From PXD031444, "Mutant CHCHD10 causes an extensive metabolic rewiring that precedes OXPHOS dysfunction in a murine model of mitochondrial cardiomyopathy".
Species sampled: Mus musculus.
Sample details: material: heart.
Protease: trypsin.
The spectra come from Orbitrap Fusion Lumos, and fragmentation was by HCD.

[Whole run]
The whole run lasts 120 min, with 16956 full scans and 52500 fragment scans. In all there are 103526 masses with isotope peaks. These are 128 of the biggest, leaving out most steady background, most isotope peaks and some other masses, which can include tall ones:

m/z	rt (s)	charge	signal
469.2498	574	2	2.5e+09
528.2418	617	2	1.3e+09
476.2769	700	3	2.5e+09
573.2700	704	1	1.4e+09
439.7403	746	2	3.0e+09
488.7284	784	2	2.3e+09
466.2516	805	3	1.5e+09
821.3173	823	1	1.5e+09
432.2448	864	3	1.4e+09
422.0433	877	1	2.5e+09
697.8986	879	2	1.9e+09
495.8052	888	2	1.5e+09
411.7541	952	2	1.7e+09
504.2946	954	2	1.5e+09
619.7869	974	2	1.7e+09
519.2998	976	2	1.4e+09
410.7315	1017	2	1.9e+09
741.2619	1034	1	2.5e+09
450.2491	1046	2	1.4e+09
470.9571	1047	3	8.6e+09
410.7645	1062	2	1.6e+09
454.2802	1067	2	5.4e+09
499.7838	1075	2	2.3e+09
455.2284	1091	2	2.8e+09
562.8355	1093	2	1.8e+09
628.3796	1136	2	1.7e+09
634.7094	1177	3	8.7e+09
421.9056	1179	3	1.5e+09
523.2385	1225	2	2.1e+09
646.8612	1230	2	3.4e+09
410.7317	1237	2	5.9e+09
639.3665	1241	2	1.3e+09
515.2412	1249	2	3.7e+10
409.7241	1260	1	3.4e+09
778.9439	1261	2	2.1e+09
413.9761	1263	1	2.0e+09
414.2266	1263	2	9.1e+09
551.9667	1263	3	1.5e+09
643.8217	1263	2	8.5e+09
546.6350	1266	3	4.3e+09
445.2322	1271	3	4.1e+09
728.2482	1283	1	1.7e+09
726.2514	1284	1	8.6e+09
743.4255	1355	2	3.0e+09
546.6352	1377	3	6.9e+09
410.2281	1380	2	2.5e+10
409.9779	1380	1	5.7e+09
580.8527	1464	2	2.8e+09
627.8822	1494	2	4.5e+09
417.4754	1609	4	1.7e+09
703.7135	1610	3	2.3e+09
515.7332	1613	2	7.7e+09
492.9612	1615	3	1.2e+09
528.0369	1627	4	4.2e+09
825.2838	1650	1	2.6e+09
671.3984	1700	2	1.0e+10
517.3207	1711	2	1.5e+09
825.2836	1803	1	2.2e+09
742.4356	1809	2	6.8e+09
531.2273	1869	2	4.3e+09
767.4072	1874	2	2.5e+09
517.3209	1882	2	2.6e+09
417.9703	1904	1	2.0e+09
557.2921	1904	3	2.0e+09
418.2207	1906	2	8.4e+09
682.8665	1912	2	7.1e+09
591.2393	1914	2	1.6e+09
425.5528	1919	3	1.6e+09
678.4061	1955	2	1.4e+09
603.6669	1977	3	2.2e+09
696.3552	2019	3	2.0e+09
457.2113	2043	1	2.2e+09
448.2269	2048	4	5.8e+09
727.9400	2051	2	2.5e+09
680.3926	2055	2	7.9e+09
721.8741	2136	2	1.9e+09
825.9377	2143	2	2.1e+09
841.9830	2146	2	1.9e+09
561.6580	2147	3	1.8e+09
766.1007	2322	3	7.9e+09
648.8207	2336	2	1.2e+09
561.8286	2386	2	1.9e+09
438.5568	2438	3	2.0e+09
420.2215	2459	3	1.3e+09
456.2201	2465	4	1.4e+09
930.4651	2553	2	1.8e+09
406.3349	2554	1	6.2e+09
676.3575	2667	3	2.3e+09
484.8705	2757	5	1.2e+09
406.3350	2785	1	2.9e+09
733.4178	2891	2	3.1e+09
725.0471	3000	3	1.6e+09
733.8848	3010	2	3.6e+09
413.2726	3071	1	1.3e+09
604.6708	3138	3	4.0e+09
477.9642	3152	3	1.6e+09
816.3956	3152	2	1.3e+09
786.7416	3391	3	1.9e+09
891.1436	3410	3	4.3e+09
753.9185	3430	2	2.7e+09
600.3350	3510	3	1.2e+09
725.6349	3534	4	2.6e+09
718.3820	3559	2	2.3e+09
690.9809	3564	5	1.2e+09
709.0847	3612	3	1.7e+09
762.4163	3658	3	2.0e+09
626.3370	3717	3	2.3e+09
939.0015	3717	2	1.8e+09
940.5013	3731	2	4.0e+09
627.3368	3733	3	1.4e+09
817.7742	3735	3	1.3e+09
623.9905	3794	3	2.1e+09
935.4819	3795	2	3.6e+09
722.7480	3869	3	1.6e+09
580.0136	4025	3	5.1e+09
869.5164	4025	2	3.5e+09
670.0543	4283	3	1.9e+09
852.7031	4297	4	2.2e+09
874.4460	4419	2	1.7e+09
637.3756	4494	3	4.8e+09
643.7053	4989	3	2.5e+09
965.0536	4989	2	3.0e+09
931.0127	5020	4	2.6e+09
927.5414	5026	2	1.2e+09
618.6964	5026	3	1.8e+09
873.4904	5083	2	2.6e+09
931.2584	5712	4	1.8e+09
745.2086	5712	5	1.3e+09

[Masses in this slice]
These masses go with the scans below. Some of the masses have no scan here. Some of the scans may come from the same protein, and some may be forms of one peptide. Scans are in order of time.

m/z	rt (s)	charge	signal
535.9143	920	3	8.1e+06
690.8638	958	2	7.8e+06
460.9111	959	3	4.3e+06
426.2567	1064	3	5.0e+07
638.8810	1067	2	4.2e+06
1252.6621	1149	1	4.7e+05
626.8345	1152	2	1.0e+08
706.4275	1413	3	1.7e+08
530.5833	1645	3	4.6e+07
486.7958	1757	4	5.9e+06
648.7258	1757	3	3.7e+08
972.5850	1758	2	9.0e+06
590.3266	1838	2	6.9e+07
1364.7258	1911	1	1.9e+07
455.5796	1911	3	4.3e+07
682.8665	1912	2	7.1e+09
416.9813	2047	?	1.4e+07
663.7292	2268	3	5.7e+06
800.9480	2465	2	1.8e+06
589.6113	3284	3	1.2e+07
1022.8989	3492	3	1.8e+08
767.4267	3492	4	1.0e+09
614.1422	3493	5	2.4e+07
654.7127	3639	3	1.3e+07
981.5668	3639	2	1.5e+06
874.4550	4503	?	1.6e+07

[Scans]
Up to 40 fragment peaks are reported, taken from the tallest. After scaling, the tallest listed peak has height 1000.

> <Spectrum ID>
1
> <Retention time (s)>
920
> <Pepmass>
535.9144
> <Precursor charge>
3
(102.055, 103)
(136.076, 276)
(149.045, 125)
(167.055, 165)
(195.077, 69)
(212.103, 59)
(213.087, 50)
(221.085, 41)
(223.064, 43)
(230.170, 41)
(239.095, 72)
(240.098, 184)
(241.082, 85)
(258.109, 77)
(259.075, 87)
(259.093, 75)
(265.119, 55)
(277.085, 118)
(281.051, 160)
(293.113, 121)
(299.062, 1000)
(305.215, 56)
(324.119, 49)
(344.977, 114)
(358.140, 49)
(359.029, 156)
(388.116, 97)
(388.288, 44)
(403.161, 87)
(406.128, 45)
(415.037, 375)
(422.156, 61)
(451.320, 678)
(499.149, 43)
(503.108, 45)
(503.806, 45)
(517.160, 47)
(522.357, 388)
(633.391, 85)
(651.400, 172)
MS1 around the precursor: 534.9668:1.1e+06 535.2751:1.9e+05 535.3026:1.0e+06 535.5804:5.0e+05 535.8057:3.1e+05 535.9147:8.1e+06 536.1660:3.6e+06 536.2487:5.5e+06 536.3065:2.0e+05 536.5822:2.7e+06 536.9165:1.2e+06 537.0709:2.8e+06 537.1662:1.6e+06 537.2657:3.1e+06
Assignment: EQYEEEM(+15.99)EAK(+304.21)
Assignment confidence: 80%
Next best: another sequence or form (20%)
Source protein: Myosin-6 (Myh6, Q02566), if the peptide is right
Marked peaks:
y1 451.320
y2 522.357
imm. Y 136.076
b2-H2O 240.098
y3 651.400
a1 102.055
internal EEM(+15.99)-H2O 388.116
b3-H2O 403.161
y3-H2O 633.391
b2-NH3 241.082
b2 258.109
internal YEE 422.156
whole tag 305.215
internal EEM(+15.99) 406.128

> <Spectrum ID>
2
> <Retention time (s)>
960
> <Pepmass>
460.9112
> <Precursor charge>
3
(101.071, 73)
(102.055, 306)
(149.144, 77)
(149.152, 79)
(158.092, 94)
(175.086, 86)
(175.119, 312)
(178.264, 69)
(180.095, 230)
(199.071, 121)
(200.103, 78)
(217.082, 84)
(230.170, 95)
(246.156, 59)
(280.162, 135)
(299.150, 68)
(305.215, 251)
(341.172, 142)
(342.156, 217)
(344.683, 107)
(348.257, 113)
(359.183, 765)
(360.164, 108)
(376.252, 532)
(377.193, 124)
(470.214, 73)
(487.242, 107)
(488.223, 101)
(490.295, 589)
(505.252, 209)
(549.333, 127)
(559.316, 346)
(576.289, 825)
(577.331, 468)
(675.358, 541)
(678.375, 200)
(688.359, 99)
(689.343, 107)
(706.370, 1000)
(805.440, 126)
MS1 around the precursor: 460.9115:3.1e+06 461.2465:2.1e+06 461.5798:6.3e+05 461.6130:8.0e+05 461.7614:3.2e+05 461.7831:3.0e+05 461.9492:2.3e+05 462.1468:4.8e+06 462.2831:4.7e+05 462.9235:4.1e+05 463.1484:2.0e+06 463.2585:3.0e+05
Assignment: (+304.21)-ANSEVAQW(+15.99)R
Assignment confidence: 90%
Source protein: Myosin-6 (Myh6, Q02566) (or a close relative)
Marked peaks:
b4 706.370
y4 576.289
y2-H2O 359.183
b2 490.295
y5 675.358
b1 376.252
b3 577.331
b3-H2O 559.316
y1 175.119
imm. E 102.055
whole tag 305.215
y3 505.252
a4 678.375
a3 549.333
b5 805.440
y2 377.193
internal SE-H2O 199.071
a1 348.257
y2-NH3 360.164
b4-NH3 689.343
y3-H2O 487.242
y3-NH3 488.223
b4-H2O 688.359
y1-NH3 158.092
internal SE 217.082
internal AQ 200.103
imm. Q 101.071

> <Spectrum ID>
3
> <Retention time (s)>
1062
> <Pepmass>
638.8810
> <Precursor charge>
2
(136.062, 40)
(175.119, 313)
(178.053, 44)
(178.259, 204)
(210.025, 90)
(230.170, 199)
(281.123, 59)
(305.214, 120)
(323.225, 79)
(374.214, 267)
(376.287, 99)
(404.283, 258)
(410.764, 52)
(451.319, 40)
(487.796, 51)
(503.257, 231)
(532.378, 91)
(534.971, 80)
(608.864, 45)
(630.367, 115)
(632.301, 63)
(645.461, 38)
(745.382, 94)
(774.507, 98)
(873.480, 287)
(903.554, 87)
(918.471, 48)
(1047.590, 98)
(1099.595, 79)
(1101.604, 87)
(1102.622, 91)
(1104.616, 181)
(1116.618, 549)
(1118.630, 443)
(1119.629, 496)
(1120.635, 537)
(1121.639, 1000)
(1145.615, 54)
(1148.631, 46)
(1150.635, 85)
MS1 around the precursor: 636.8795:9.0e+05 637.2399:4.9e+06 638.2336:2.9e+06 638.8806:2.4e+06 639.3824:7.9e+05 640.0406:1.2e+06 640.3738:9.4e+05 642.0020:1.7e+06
Assignment: VK(+304.21)LEEAQR
Assignment confidence: 99%
Source protein: Myosin-6 (Myh6, Q02566)
Marked peaks:
y1 175.119
y3 374.214
y4 503.257
whole tag 305.214
parent-NH3^2+ 630.367
b4 774.507
y6 745.382
b2 532.378
b5 903.554
y5 632.301
b6^2+ 487.796
b3 645.461

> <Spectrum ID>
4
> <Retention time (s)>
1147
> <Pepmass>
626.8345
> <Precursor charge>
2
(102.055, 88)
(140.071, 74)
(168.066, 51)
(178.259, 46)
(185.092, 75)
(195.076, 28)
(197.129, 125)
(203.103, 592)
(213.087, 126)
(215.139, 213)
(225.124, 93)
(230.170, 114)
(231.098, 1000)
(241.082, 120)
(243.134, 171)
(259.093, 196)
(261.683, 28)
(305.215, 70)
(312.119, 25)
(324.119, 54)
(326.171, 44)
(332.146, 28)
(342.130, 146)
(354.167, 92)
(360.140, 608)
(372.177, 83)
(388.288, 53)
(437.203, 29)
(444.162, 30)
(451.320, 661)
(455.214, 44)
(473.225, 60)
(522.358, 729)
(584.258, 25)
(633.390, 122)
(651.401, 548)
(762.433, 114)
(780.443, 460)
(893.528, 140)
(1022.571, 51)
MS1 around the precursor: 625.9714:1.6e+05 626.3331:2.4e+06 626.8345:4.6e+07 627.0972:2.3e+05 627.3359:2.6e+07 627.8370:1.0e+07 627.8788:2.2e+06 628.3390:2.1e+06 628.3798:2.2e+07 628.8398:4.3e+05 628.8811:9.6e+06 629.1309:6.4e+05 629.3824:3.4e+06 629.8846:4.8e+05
Assignment: TEELEEAK(+304.21)
Assignment confidence: 99%
Source protein: Myosin-6 (Myh6, Q02566) (or a close relative)
Marked peaks:
b2 231.098
y2 522.358
y1 451.320
b3 360.140
a2 203.103
y3 651.401
y4 780.443
internal EL-CO 215.139
internal EE 259.093
internal EL 243.134
b3-H2O 342.130
y5 893.528
b2-H2O 213.087
y3-H2O 633.390
internal EE-H2O 241.082
y4-H2O 762.433
internal EL-H2O 225.124
internal EEL-H2O 354.167
imm. E 102.055
internal EEL 372.177
whole tag 305.215
b4 473.225
y6 1022.571
b4-H2O 455.214
a3 332.146
b5-H2O 584.258

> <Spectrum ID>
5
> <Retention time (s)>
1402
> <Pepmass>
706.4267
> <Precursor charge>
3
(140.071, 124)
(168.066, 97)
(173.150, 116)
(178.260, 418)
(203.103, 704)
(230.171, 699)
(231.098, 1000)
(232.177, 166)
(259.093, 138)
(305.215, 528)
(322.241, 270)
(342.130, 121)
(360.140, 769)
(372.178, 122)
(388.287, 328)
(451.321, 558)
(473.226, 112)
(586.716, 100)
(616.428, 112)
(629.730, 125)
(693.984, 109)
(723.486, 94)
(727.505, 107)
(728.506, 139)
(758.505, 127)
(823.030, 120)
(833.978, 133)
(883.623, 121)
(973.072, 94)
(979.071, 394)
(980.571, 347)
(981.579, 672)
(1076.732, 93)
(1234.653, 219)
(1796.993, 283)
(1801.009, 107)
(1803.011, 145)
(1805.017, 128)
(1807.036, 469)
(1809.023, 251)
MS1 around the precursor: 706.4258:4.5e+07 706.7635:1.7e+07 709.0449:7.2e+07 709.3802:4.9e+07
Relative to scan 4, this peptide measures about 864.60 Da heavier. Recurring here: scan 4's b2, b3, b4 and y1.
Assignment: TEELEEAK(+304.21)K(+304.21)K(+304.21)
Assignment confidence: 99%
Source protein: Myosin-6 (Myh6, Q02566) (or a close relative)
Marked peaks:
b2 231.098
b3 360.140
a2 203.103
y1 451.321
whole tag 305.215
b8 1234.653
b9^2+ 833.978
y5^2+ 758.505
y8^3+ 629.730
internal EEL 372.178
b3-H2O 342.130
y2 883.623
y6^2+ 823.030
b4 473.226
y4^2+ 693.984
y7^3+ 586.716

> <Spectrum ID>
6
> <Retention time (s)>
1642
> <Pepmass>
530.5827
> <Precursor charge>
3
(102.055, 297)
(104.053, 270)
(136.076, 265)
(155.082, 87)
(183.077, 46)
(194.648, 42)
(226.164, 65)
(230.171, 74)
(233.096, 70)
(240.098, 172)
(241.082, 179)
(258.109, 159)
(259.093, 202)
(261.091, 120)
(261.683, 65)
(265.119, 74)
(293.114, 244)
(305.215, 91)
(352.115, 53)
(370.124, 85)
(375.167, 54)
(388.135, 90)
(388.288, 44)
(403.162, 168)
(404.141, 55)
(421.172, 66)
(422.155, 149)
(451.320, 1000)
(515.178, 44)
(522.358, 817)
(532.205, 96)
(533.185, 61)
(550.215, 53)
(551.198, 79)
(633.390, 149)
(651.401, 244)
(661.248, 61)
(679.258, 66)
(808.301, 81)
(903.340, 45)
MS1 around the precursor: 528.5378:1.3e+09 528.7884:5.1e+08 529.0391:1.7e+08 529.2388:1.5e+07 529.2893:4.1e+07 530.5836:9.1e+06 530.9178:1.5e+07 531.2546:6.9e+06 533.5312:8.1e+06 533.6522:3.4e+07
Assignment: EQYEEEMEAK(+304.21)
Assignment confidence: 99%
Source protein: Myosin-6 (Myh6, Q02566)
Marked peaks:
y1 451.320
y2 522.358
a1 102.055
imm. M 104.053
imm. Y 136.076
y3 651.401
internal YE 293.114
internal EE 259.093
b2-NH3 241.082
b2-H2O 240.098
b3-H2O 403.162
b2 258.109
y3-H2O 633.390
internal YEE 422.155
internal EM 261.091
b4-H2O 532.205
whole tag 305.215
internal EEE 388.135
internal EEE-H2O 370.124
b6 808.301
internal YEEE 551.198
internal YE-CO 265.119
internal EM-CO 233.096
b3 421.172
b5 679.258
y2^2+ 261.683
y1^2+ 226.164
b4-NH3 533.185
b5-H2O 661.248
b3-NH3 404.141
b4 550.215

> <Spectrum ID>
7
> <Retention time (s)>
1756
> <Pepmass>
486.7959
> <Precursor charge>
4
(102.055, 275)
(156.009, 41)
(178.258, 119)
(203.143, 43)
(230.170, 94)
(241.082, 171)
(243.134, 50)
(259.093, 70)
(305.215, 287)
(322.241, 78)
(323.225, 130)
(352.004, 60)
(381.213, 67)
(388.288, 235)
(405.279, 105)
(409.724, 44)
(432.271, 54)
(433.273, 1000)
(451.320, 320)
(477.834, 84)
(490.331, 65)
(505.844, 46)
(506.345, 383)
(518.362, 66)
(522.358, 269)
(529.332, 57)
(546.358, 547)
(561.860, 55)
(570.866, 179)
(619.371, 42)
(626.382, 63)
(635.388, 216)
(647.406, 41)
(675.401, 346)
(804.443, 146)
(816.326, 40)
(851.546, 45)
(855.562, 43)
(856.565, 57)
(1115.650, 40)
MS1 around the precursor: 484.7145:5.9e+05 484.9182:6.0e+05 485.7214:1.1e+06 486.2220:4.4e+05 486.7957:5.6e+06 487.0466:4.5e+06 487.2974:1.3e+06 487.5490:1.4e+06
Assignment: (+304.21)-QLEEEGK(+304.21)AK(+304.21)
Assignment confidence: 99%
Source protein: Myosin-6 (Myh6, Q02566)
Marked peaks:
b1 433.273
b2 546.358
y4^2+ 506.345
b3 675.401
y1 451.320
whole tag 305.215
imm. E 102.055
y2 522.358
y6^2+ 635.388
y5^2+ 570.866
internal EE-H2O 241.082
b4 804.443
a1 405.279
y3^2+ 477.834
internal EE 259.093
a2 518.362
internal GK(+304.21) 490.331
y6-H2O^2+ 626.382
b2-NH3 529.332
y5-H2O^2+ 561.860
internal LE 243.134
internal EGK(+304.21) 619.371
a3 647.406

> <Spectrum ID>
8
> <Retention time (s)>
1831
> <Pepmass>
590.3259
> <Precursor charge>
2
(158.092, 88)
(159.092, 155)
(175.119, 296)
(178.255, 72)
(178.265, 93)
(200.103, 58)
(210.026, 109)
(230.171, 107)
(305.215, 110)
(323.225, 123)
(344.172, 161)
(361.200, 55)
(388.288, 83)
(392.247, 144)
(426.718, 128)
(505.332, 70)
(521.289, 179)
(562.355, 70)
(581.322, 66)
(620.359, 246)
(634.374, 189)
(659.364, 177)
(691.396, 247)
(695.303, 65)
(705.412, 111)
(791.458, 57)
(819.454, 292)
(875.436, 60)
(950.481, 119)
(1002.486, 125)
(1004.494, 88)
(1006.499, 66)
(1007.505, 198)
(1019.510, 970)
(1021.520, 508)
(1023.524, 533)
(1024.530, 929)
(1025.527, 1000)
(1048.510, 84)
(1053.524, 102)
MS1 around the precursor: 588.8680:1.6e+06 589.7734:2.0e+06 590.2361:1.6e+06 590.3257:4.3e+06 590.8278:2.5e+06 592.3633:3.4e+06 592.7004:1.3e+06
Assignment: (+304.21)-SEVAQWR
Assignment confidence: 99%
Source protein: Myosin-6 (Myh6, Q02566) (or a close relative)
Marked peaks:
y1 175.119
b5 819.454
b4 691.396
b3 620.359
b2 521.289
y5 659.364
y2-NH3 344.172
imm. W 159.092
b1 392.247
whole tag 305.215
y1-NH3 158.092
parent-H2O^2+ 581.322
a5 791.458
y2 361.200

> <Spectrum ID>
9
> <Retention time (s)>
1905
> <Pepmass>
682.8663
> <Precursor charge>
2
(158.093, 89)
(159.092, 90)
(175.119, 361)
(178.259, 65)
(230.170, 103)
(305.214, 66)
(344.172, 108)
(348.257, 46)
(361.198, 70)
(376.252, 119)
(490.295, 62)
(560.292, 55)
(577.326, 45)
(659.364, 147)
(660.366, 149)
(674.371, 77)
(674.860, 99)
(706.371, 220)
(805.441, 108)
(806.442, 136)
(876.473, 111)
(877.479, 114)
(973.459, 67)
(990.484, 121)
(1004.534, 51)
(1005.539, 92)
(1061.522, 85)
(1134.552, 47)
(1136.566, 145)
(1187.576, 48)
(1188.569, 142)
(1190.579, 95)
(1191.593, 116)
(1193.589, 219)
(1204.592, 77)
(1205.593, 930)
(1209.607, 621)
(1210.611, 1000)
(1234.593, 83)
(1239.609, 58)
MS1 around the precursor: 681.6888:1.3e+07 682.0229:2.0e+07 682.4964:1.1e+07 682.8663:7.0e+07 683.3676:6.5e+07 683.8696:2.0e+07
Compared with scan 2, the neutral mass is about 15.99 Da lighter. The peaks in common include that scan's b1, b2, b3, b4, b5 and y1. Moved by the same mass: that scan's y2 to 361.198, y4 to 560.292, y5 to 659.364.
Assignment: (+304.21)-ANSEVAQWR
Assignment confidence: 99%
Source protein: Myosin-6 (Myh6, Q02566) (or a close relative)
Marked peaks:
y1 175.119
b4 706.371
y5 659.364
b1 376.252
b6 iso1 877.479
b6 876.473
y2-NH3 344.172
b5 805.441
imm. W 159.092
y1-NH3 158.093
y2 361.198
whole tag 305.214
b2 490.295
y4 560.292
b7 1004.534
a1 348.257
b3 577.326

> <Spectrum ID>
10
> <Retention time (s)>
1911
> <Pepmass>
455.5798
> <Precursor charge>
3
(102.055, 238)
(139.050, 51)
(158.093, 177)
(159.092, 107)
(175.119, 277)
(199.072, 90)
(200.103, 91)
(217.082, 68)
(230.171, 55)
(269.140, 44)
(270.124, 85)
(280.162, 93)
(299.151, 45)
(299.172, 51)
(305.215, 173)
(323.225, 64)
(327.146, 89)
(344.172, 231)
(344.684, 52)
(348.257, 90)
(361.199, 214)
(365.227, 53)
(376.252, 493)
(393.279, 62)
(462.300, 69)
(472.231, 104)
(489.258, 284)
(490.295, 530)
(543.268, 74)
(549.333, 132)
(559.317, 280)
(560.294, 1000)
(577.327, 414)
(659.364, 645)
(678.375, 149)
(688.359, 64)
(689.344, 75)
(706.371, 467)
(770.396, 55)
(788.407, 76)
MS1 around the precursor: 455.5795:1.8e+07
The same neutral mass as scan 9, at another charge and at about the same time. The peaks in common include scan 9's b1, b2, b3, b4, y1, y2, y4 and y5.
Assignment: (+304.21)-ANSEVAQWR
Assignment confidence: 99%
Source protein: Myosin-6 (Myh6, Q02566) (or a close relative)
Marked peaks:
y4 560.294
y5 659.364
b2 490.295
b1 376.252
b4 706.371
b3 577.327
y3 489.258
b3-H2O 559.317
y1 175.119
imm. E 102.055
y2-NH3 344.172
y2 361.199
y1-NH3 158.093
whole tag 305.215
a4 678.375
a3 549.333
imm. W 159.092
y3-NH3 472.231
internal AQ 200.103
a1 348.257
internal SE-H2O 199.072
y6 788.407
b4-NH3 689.344
y4-NH3 543.268
a2 462.300
internal SE 217.082
b4-H2O 688.359
y6-H2O 770.396
internal VAQ 299.172

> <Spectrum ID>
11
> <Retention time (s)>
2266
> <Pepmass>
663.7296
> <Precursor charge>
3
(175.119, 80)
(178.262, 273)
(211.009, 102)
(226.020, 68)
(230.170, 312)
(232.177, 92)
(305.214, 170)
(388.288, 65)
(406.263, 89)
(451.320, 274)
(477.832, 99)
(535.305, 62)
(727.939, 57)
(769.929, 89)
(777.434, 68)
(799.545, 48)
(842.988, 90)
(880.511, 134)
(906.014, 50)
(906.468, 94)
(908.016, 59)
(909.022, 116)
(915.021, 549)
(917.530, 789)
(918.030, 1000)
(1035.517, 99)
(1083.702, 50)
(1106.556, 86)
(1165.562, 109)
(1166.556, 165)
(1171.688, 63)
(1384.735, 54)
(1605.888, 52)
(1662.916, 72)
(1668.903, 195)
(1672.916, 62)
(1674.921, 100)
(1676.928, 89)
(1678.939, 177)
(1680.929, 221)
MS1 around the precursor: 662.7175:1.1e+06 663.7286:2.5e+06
Compared with scan 5, the neutral mass is about 128.09 Da lighter. The peaks in common include that scan's y1. Shifted by that mass, divided by the ion's charge: scan 5's b8 to 1106.556 (b7 here), b9^2+ to 769.929 (b8^2+ here).
Assignment: (+304.21)-TEELEEAK(+304.21)K(+304.21)
Assignment confidence: 99%
Source protein: Myosin-6 (Myh6, Q02566) (or a close relative)
Marked peaks:
y1 451.320
whole tag 305.214
y3^2+ 477.832
b6 1035.517
b5 906.468
b1 406.263
b8^2+ 769.929
b7 1106.556
b4 777.434
b2 535.305
y7^2+ 727.939
y4 1083.702

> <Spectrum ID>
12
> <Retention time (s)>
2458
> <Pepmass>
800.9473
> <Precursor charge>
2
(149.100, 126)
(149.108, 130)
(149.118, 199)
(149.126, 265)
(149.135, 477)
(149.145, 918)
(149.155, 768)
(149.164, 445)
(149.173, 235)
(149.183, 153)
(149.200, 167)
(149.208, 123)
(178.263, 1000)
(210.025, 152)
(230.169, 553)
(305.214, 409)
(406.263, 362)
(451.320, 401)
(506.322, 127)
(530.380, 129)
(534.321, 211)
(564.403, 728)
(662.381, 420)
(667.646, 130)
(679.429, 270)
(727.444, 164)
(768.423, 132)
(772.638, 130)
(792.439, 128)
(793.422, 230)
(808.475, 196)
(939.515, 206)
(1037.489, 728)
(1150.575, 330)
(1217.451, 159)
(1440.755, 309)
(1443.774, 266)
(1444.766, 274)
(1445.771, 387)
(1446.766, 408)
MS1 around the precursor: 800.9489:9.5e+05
Assignment: (+304.21)-TQQMEDLK(+304.21)
Assignment confidence: 99%
Source protein: Myosin-6 (Myh6, Q02566)
Marked peaks:
y2 564.403
b6 1037.489
b3 662.381
whole tag 305.214
y1 451.320
b1 406.263
b7 1150.575
y3 679.429
b4 793.422
b2 534.321
y5 939.515
y4 808.475
parent-NH3^2+ 792.439
a2 506.322

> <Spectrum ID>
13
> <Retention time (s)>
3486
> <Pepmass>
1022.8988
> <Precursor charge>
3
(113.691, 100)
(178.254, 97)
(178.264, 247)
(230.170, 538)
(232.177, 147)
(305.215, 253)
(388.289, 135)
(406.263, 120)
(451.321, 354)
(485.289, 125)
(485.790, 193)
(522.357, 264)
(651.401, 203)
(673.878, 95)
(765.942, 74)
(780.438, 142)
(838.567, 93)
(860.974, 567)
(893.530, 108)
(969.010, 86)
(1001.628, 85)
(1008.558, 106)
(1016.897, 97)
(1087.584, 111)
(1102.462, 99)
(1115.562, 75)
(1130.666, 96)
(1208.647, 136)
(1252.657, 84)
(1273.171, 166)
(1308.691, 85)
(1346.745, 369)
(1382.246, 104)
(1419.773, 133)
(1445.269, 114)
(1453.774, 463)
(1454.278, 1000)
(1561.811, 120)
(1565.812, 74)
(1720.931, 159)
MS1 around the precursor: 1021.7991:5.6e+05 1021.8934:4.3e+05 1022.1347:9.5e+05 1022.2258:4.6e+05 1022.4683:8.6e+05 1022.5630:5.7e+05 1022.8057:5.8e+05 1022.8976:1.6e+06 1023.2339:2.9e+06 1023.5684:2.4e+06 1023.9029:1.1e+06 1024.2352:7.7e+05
Relative to scan 4, the neutral mass is about 1814.02 Da heavier. The peaks in common include that scan's y1, y2, y3, y4 and y5.
Assignment: (+304.21)-TK(+304.21)YETDAIQRTEELEEAK(+304.21)
Assignment confidence: 99%
Source protein: Myosin-6 (Myh6, Q02566) (or a close relative)
Marked peaks:
y12^2+ 860.974
b6 1346.745
y1 451.321
y2 522.357
whole tag 305.215
y3 651.401
b16^2+ 1273.171
y12 1720.931
y4 780.438
b15^2+ 1208.647
b1 406.263
b13^2+ 1087.584
y5 893.530
parent-H2O^3+ 1016.897
b4 1130.666
b6^2+ 673.878
b2 838.567
y14^2+ 969.010
b3 1001.628
b17^2+ 1308.691
y8 1252.657
b8^2+ 765.942

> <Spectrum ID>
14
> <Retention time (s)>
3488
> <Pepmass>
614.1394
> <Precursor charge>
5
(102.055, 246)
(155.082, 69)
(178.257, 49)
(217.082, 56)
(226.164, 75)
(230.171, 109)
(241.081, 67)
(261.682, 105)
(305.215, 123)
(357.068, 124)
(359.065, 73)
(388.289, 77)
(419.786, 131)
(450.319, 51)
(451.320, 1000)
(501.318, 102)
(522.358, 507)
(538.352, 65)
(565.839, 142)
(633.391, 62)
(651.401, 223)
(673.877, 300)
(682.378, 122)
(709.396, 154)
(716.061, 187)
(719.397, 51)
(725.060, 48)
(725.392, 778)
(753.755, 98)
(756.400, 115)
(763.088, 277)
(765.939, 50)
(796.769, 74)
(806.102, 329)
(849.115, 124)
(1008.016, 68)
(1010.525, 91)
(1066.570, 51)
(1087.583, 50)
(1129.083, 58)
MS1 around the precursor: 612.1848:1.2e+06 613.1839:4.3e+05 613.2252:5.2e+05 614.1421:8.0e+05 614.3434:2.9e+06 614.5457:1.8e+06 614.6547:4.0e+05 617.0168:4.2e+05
The same neutral mass as scan 13, in a different charge state and at about the same time. Shared peaks include scan 13's b6^2+, b8^2+, b13^2+, y1, y2 and y3.
Assignment: (+304.21)-TK(+304.21)YETDAIQRTEELEEAK(+304.21)
Assignment confidence: 90%
Source protein: Myosin-6 (Myh6, Q02566) (or a close relative)
Marked peaks:
y1 451.320
b13^3+ 725.392
y2 522.358
b15^3+ 806.102
b6^2+ 673.877
b14^3+ 763.088
imm. E 102.055
y3 651.401
b7^2+ 709.396
b4^2+ 565.839
b2^2+ 419.786
b16^3+ 849.115
whole tag 305.215
b12^3+ 682.378
y2^2+ 261.682
b3^2+ 501.318
y1^2+ 226.164
y3-H2O 633.391
internal TD 217.082
b8^2+ 765.939
b13^2+ 1087.583

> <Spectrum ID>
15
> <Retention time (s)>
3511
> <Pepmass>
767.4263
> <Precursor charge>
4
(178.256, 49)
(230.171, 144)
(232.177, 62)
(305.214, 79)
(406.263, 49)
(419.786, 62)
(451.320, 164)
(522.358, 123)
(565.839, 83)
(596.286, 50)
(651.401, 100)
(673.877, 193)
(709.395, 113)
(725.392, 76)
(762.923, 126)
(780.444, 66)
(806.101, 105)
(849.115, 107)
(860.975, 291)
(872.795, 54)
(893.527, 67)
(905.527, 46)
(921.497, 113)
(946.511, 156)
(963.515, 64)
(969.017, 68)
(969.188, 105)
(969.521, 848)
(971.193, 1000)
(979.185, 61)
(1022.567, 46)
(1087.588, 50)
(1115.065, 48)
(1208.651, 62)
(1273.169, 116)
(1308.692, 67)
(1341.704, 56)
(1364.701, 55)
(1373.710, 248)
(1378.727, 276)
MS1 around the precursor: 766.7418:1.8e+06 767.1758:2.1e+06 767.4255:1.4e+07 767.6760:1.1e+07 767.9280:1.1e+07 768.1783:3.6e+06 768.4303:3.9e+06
The same neutral mass as scan 13, at another charge and at about the same time. Shared peaks include scan 13's b17^2+, y1, y2, y3, y4, y5, y12^2+ and y14^2+.
Assignment: (+304.21)-TK(+304.21)YETDAIQRTEELEEAK(+304.21)
Assignment confidence: 99%
Source protein: Myosin-6 (Myh6, Q02566) (or a close relative)
Marked peaks:
y12^2+ 860.975
b6^2+ 673.877
y1 451.320
parent-H2O^4+ 762.923
y2 522.358
b16^2+ 1273.169
b7^2+ 709.395
b16^3+ 849.115
b15^3+ 806.101
y3 651.401
b4^2+ 565.839
whole tag 305.214
b13^3+ 725.392
y14^2+ 969.017
b17^2+ 1308.692
y5 893.527
y4 780.444
b15^2+ 1208.651
b2^2+ 419.786
b17^3+ 872.795
b13^2+ 1087.588
b1 406.263
y16^2+ 1115.065
y6 1022.567

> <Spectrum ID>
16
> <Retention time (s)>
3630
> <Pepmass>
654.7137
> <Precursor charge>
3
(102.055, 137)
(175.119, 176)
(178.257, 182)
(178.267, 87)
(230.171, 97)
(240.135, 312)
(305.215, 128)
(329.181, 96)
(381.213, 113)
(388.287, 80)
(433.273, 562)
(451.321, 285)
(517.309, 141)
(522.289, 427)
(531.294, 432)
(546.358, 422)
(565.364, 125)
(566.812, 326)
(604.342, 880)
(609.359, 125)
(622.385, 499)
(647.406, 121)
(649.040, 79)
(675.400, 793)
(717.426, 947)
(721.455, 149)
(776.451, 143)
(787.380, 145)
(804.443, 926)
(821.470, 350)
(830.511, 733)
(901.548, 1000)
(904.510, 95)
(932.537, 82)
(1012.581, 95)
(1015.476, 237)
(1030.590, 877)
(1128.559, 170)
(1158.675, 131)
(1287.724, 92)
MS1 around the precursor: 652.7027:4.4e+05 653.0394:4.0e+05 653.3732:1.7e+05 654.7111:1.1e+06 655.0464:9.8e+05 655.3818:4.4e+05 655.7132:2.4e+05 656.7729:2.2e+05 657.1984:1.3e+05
Assignment: QLEEK(+304.21)EALISQLTR
Assignment confidence: 99%
Source protein: Myosin-6 (Myh6, Q02566)
Marked peaks:
y8 901.548
y6 717.426
y5 604.342
y9 1030.590
y7 830.511
b6^2+ 531.294
b6-H2O^2+ 522.289
b7^2+ 566.812
y1 175.119
y4 517.309
imm. E 102.055
whole tag 305.215
internal ISQ 329.181
y9-H2O 1012.581
b5 932.537
parent-NH3^3+ 649.040

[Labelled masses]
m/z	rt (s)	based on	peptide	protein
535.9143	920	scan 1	EQYEEEM(+15.99)EAK(+304.21) (uncertain)	Myh6, if the peptide is right
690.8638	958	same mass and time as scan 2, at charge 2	(+304.21)-ANSEVAQW(+15.99)R	Myh6 (or a close relative)
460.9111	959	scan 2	(+304.21)-ANSEVAQW(+15.99)R	Myh6 (or a close relative)
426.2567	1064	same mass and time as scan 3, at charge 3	VK(+304.21)LEEAQR	Myh6
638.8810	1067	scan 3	VK(+304.21)LEEAQR	Myh6
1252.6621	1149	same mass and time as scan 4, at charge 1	TEELEEAK(+304.21)	Myh6 (or a close relative)
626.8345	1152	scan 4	TEELEEAK(+304.21)	Myh6 (or a close relative)
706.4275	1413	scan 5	TEELEEAK(+304.21)K(+304.21)K(+304.21)	Myh6 (or a close relative)
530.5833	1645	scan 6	EQYEEEMEAK(+304.21)	Myh6
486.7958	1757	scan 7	(+304.21)-QLEEEGK(+304.21)AK(+304.21)	Myh6
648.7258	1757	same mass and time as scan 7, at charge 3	(+304.21)-QLEEEGK(+304.21)AK(+304.21)	Myh6
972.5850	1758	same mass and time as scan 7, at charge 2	(+304.21)-QLEEEGK(+304.21)AK(+304.21)	Myh6
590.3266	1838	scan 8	(+304.21)-SEVAQWR	Myh6 (or a close relative)
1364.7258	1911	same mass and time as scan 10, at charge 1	(+304.21)-ANSEVAQWR	Myh6 (or a close relative)
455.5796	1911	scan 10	(+304.21)-ANSEVAQWR	Myh6 (or a close relative)
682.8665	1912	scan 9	(+304.21)-ANSEVAQWR	Myh6 (or a close relative)
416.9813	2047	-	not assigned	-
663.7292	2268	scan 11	(+304.21)-TEELEEAK(+304.21)K(+304.21)	Myh6 (or a close relative)
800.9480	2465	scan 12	(+304.21)-TQQMEDLK(+304.21)	Myh6
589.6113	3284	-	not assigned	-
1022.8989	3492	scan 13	(+304.21)-TK(+304.21)YETDAIQRTEELEEAK(+304.21)	Myh6 (or a close relative)
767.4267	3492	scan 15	(+304.21)-TK(+304.21)YETDAIQRTEELEEAK(+304.21)	Myh6 (or a close relative)
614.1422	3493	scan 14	(+304.21)-TK(+304.21)YETDAIQRTEELEEAK(+304.21)	Myh6 (or a close relative)
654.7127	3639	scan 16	QLEEK(+304.21)EALISQLTR	Myh6
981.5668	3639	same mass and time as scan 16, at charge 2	QLEEK(+304.21)EALISQLTR	Myh6
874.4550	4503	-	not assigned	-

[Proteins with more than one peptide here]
- Scans 2, 3, 4, 5, 6, 7, 8, 9, 10, 11, 12, 13, 14, 15 and 16: 11 peptides of Myosin-6 (Myh6, Q02566). These scans cover residues 1263-1270, 1292-1305, 1311-1318, 1320-1328, 1347-1356 and 1366-1394 of its 1938 residues. 6 of the peptides could also come from a close relative. Scan 1 may belong here too.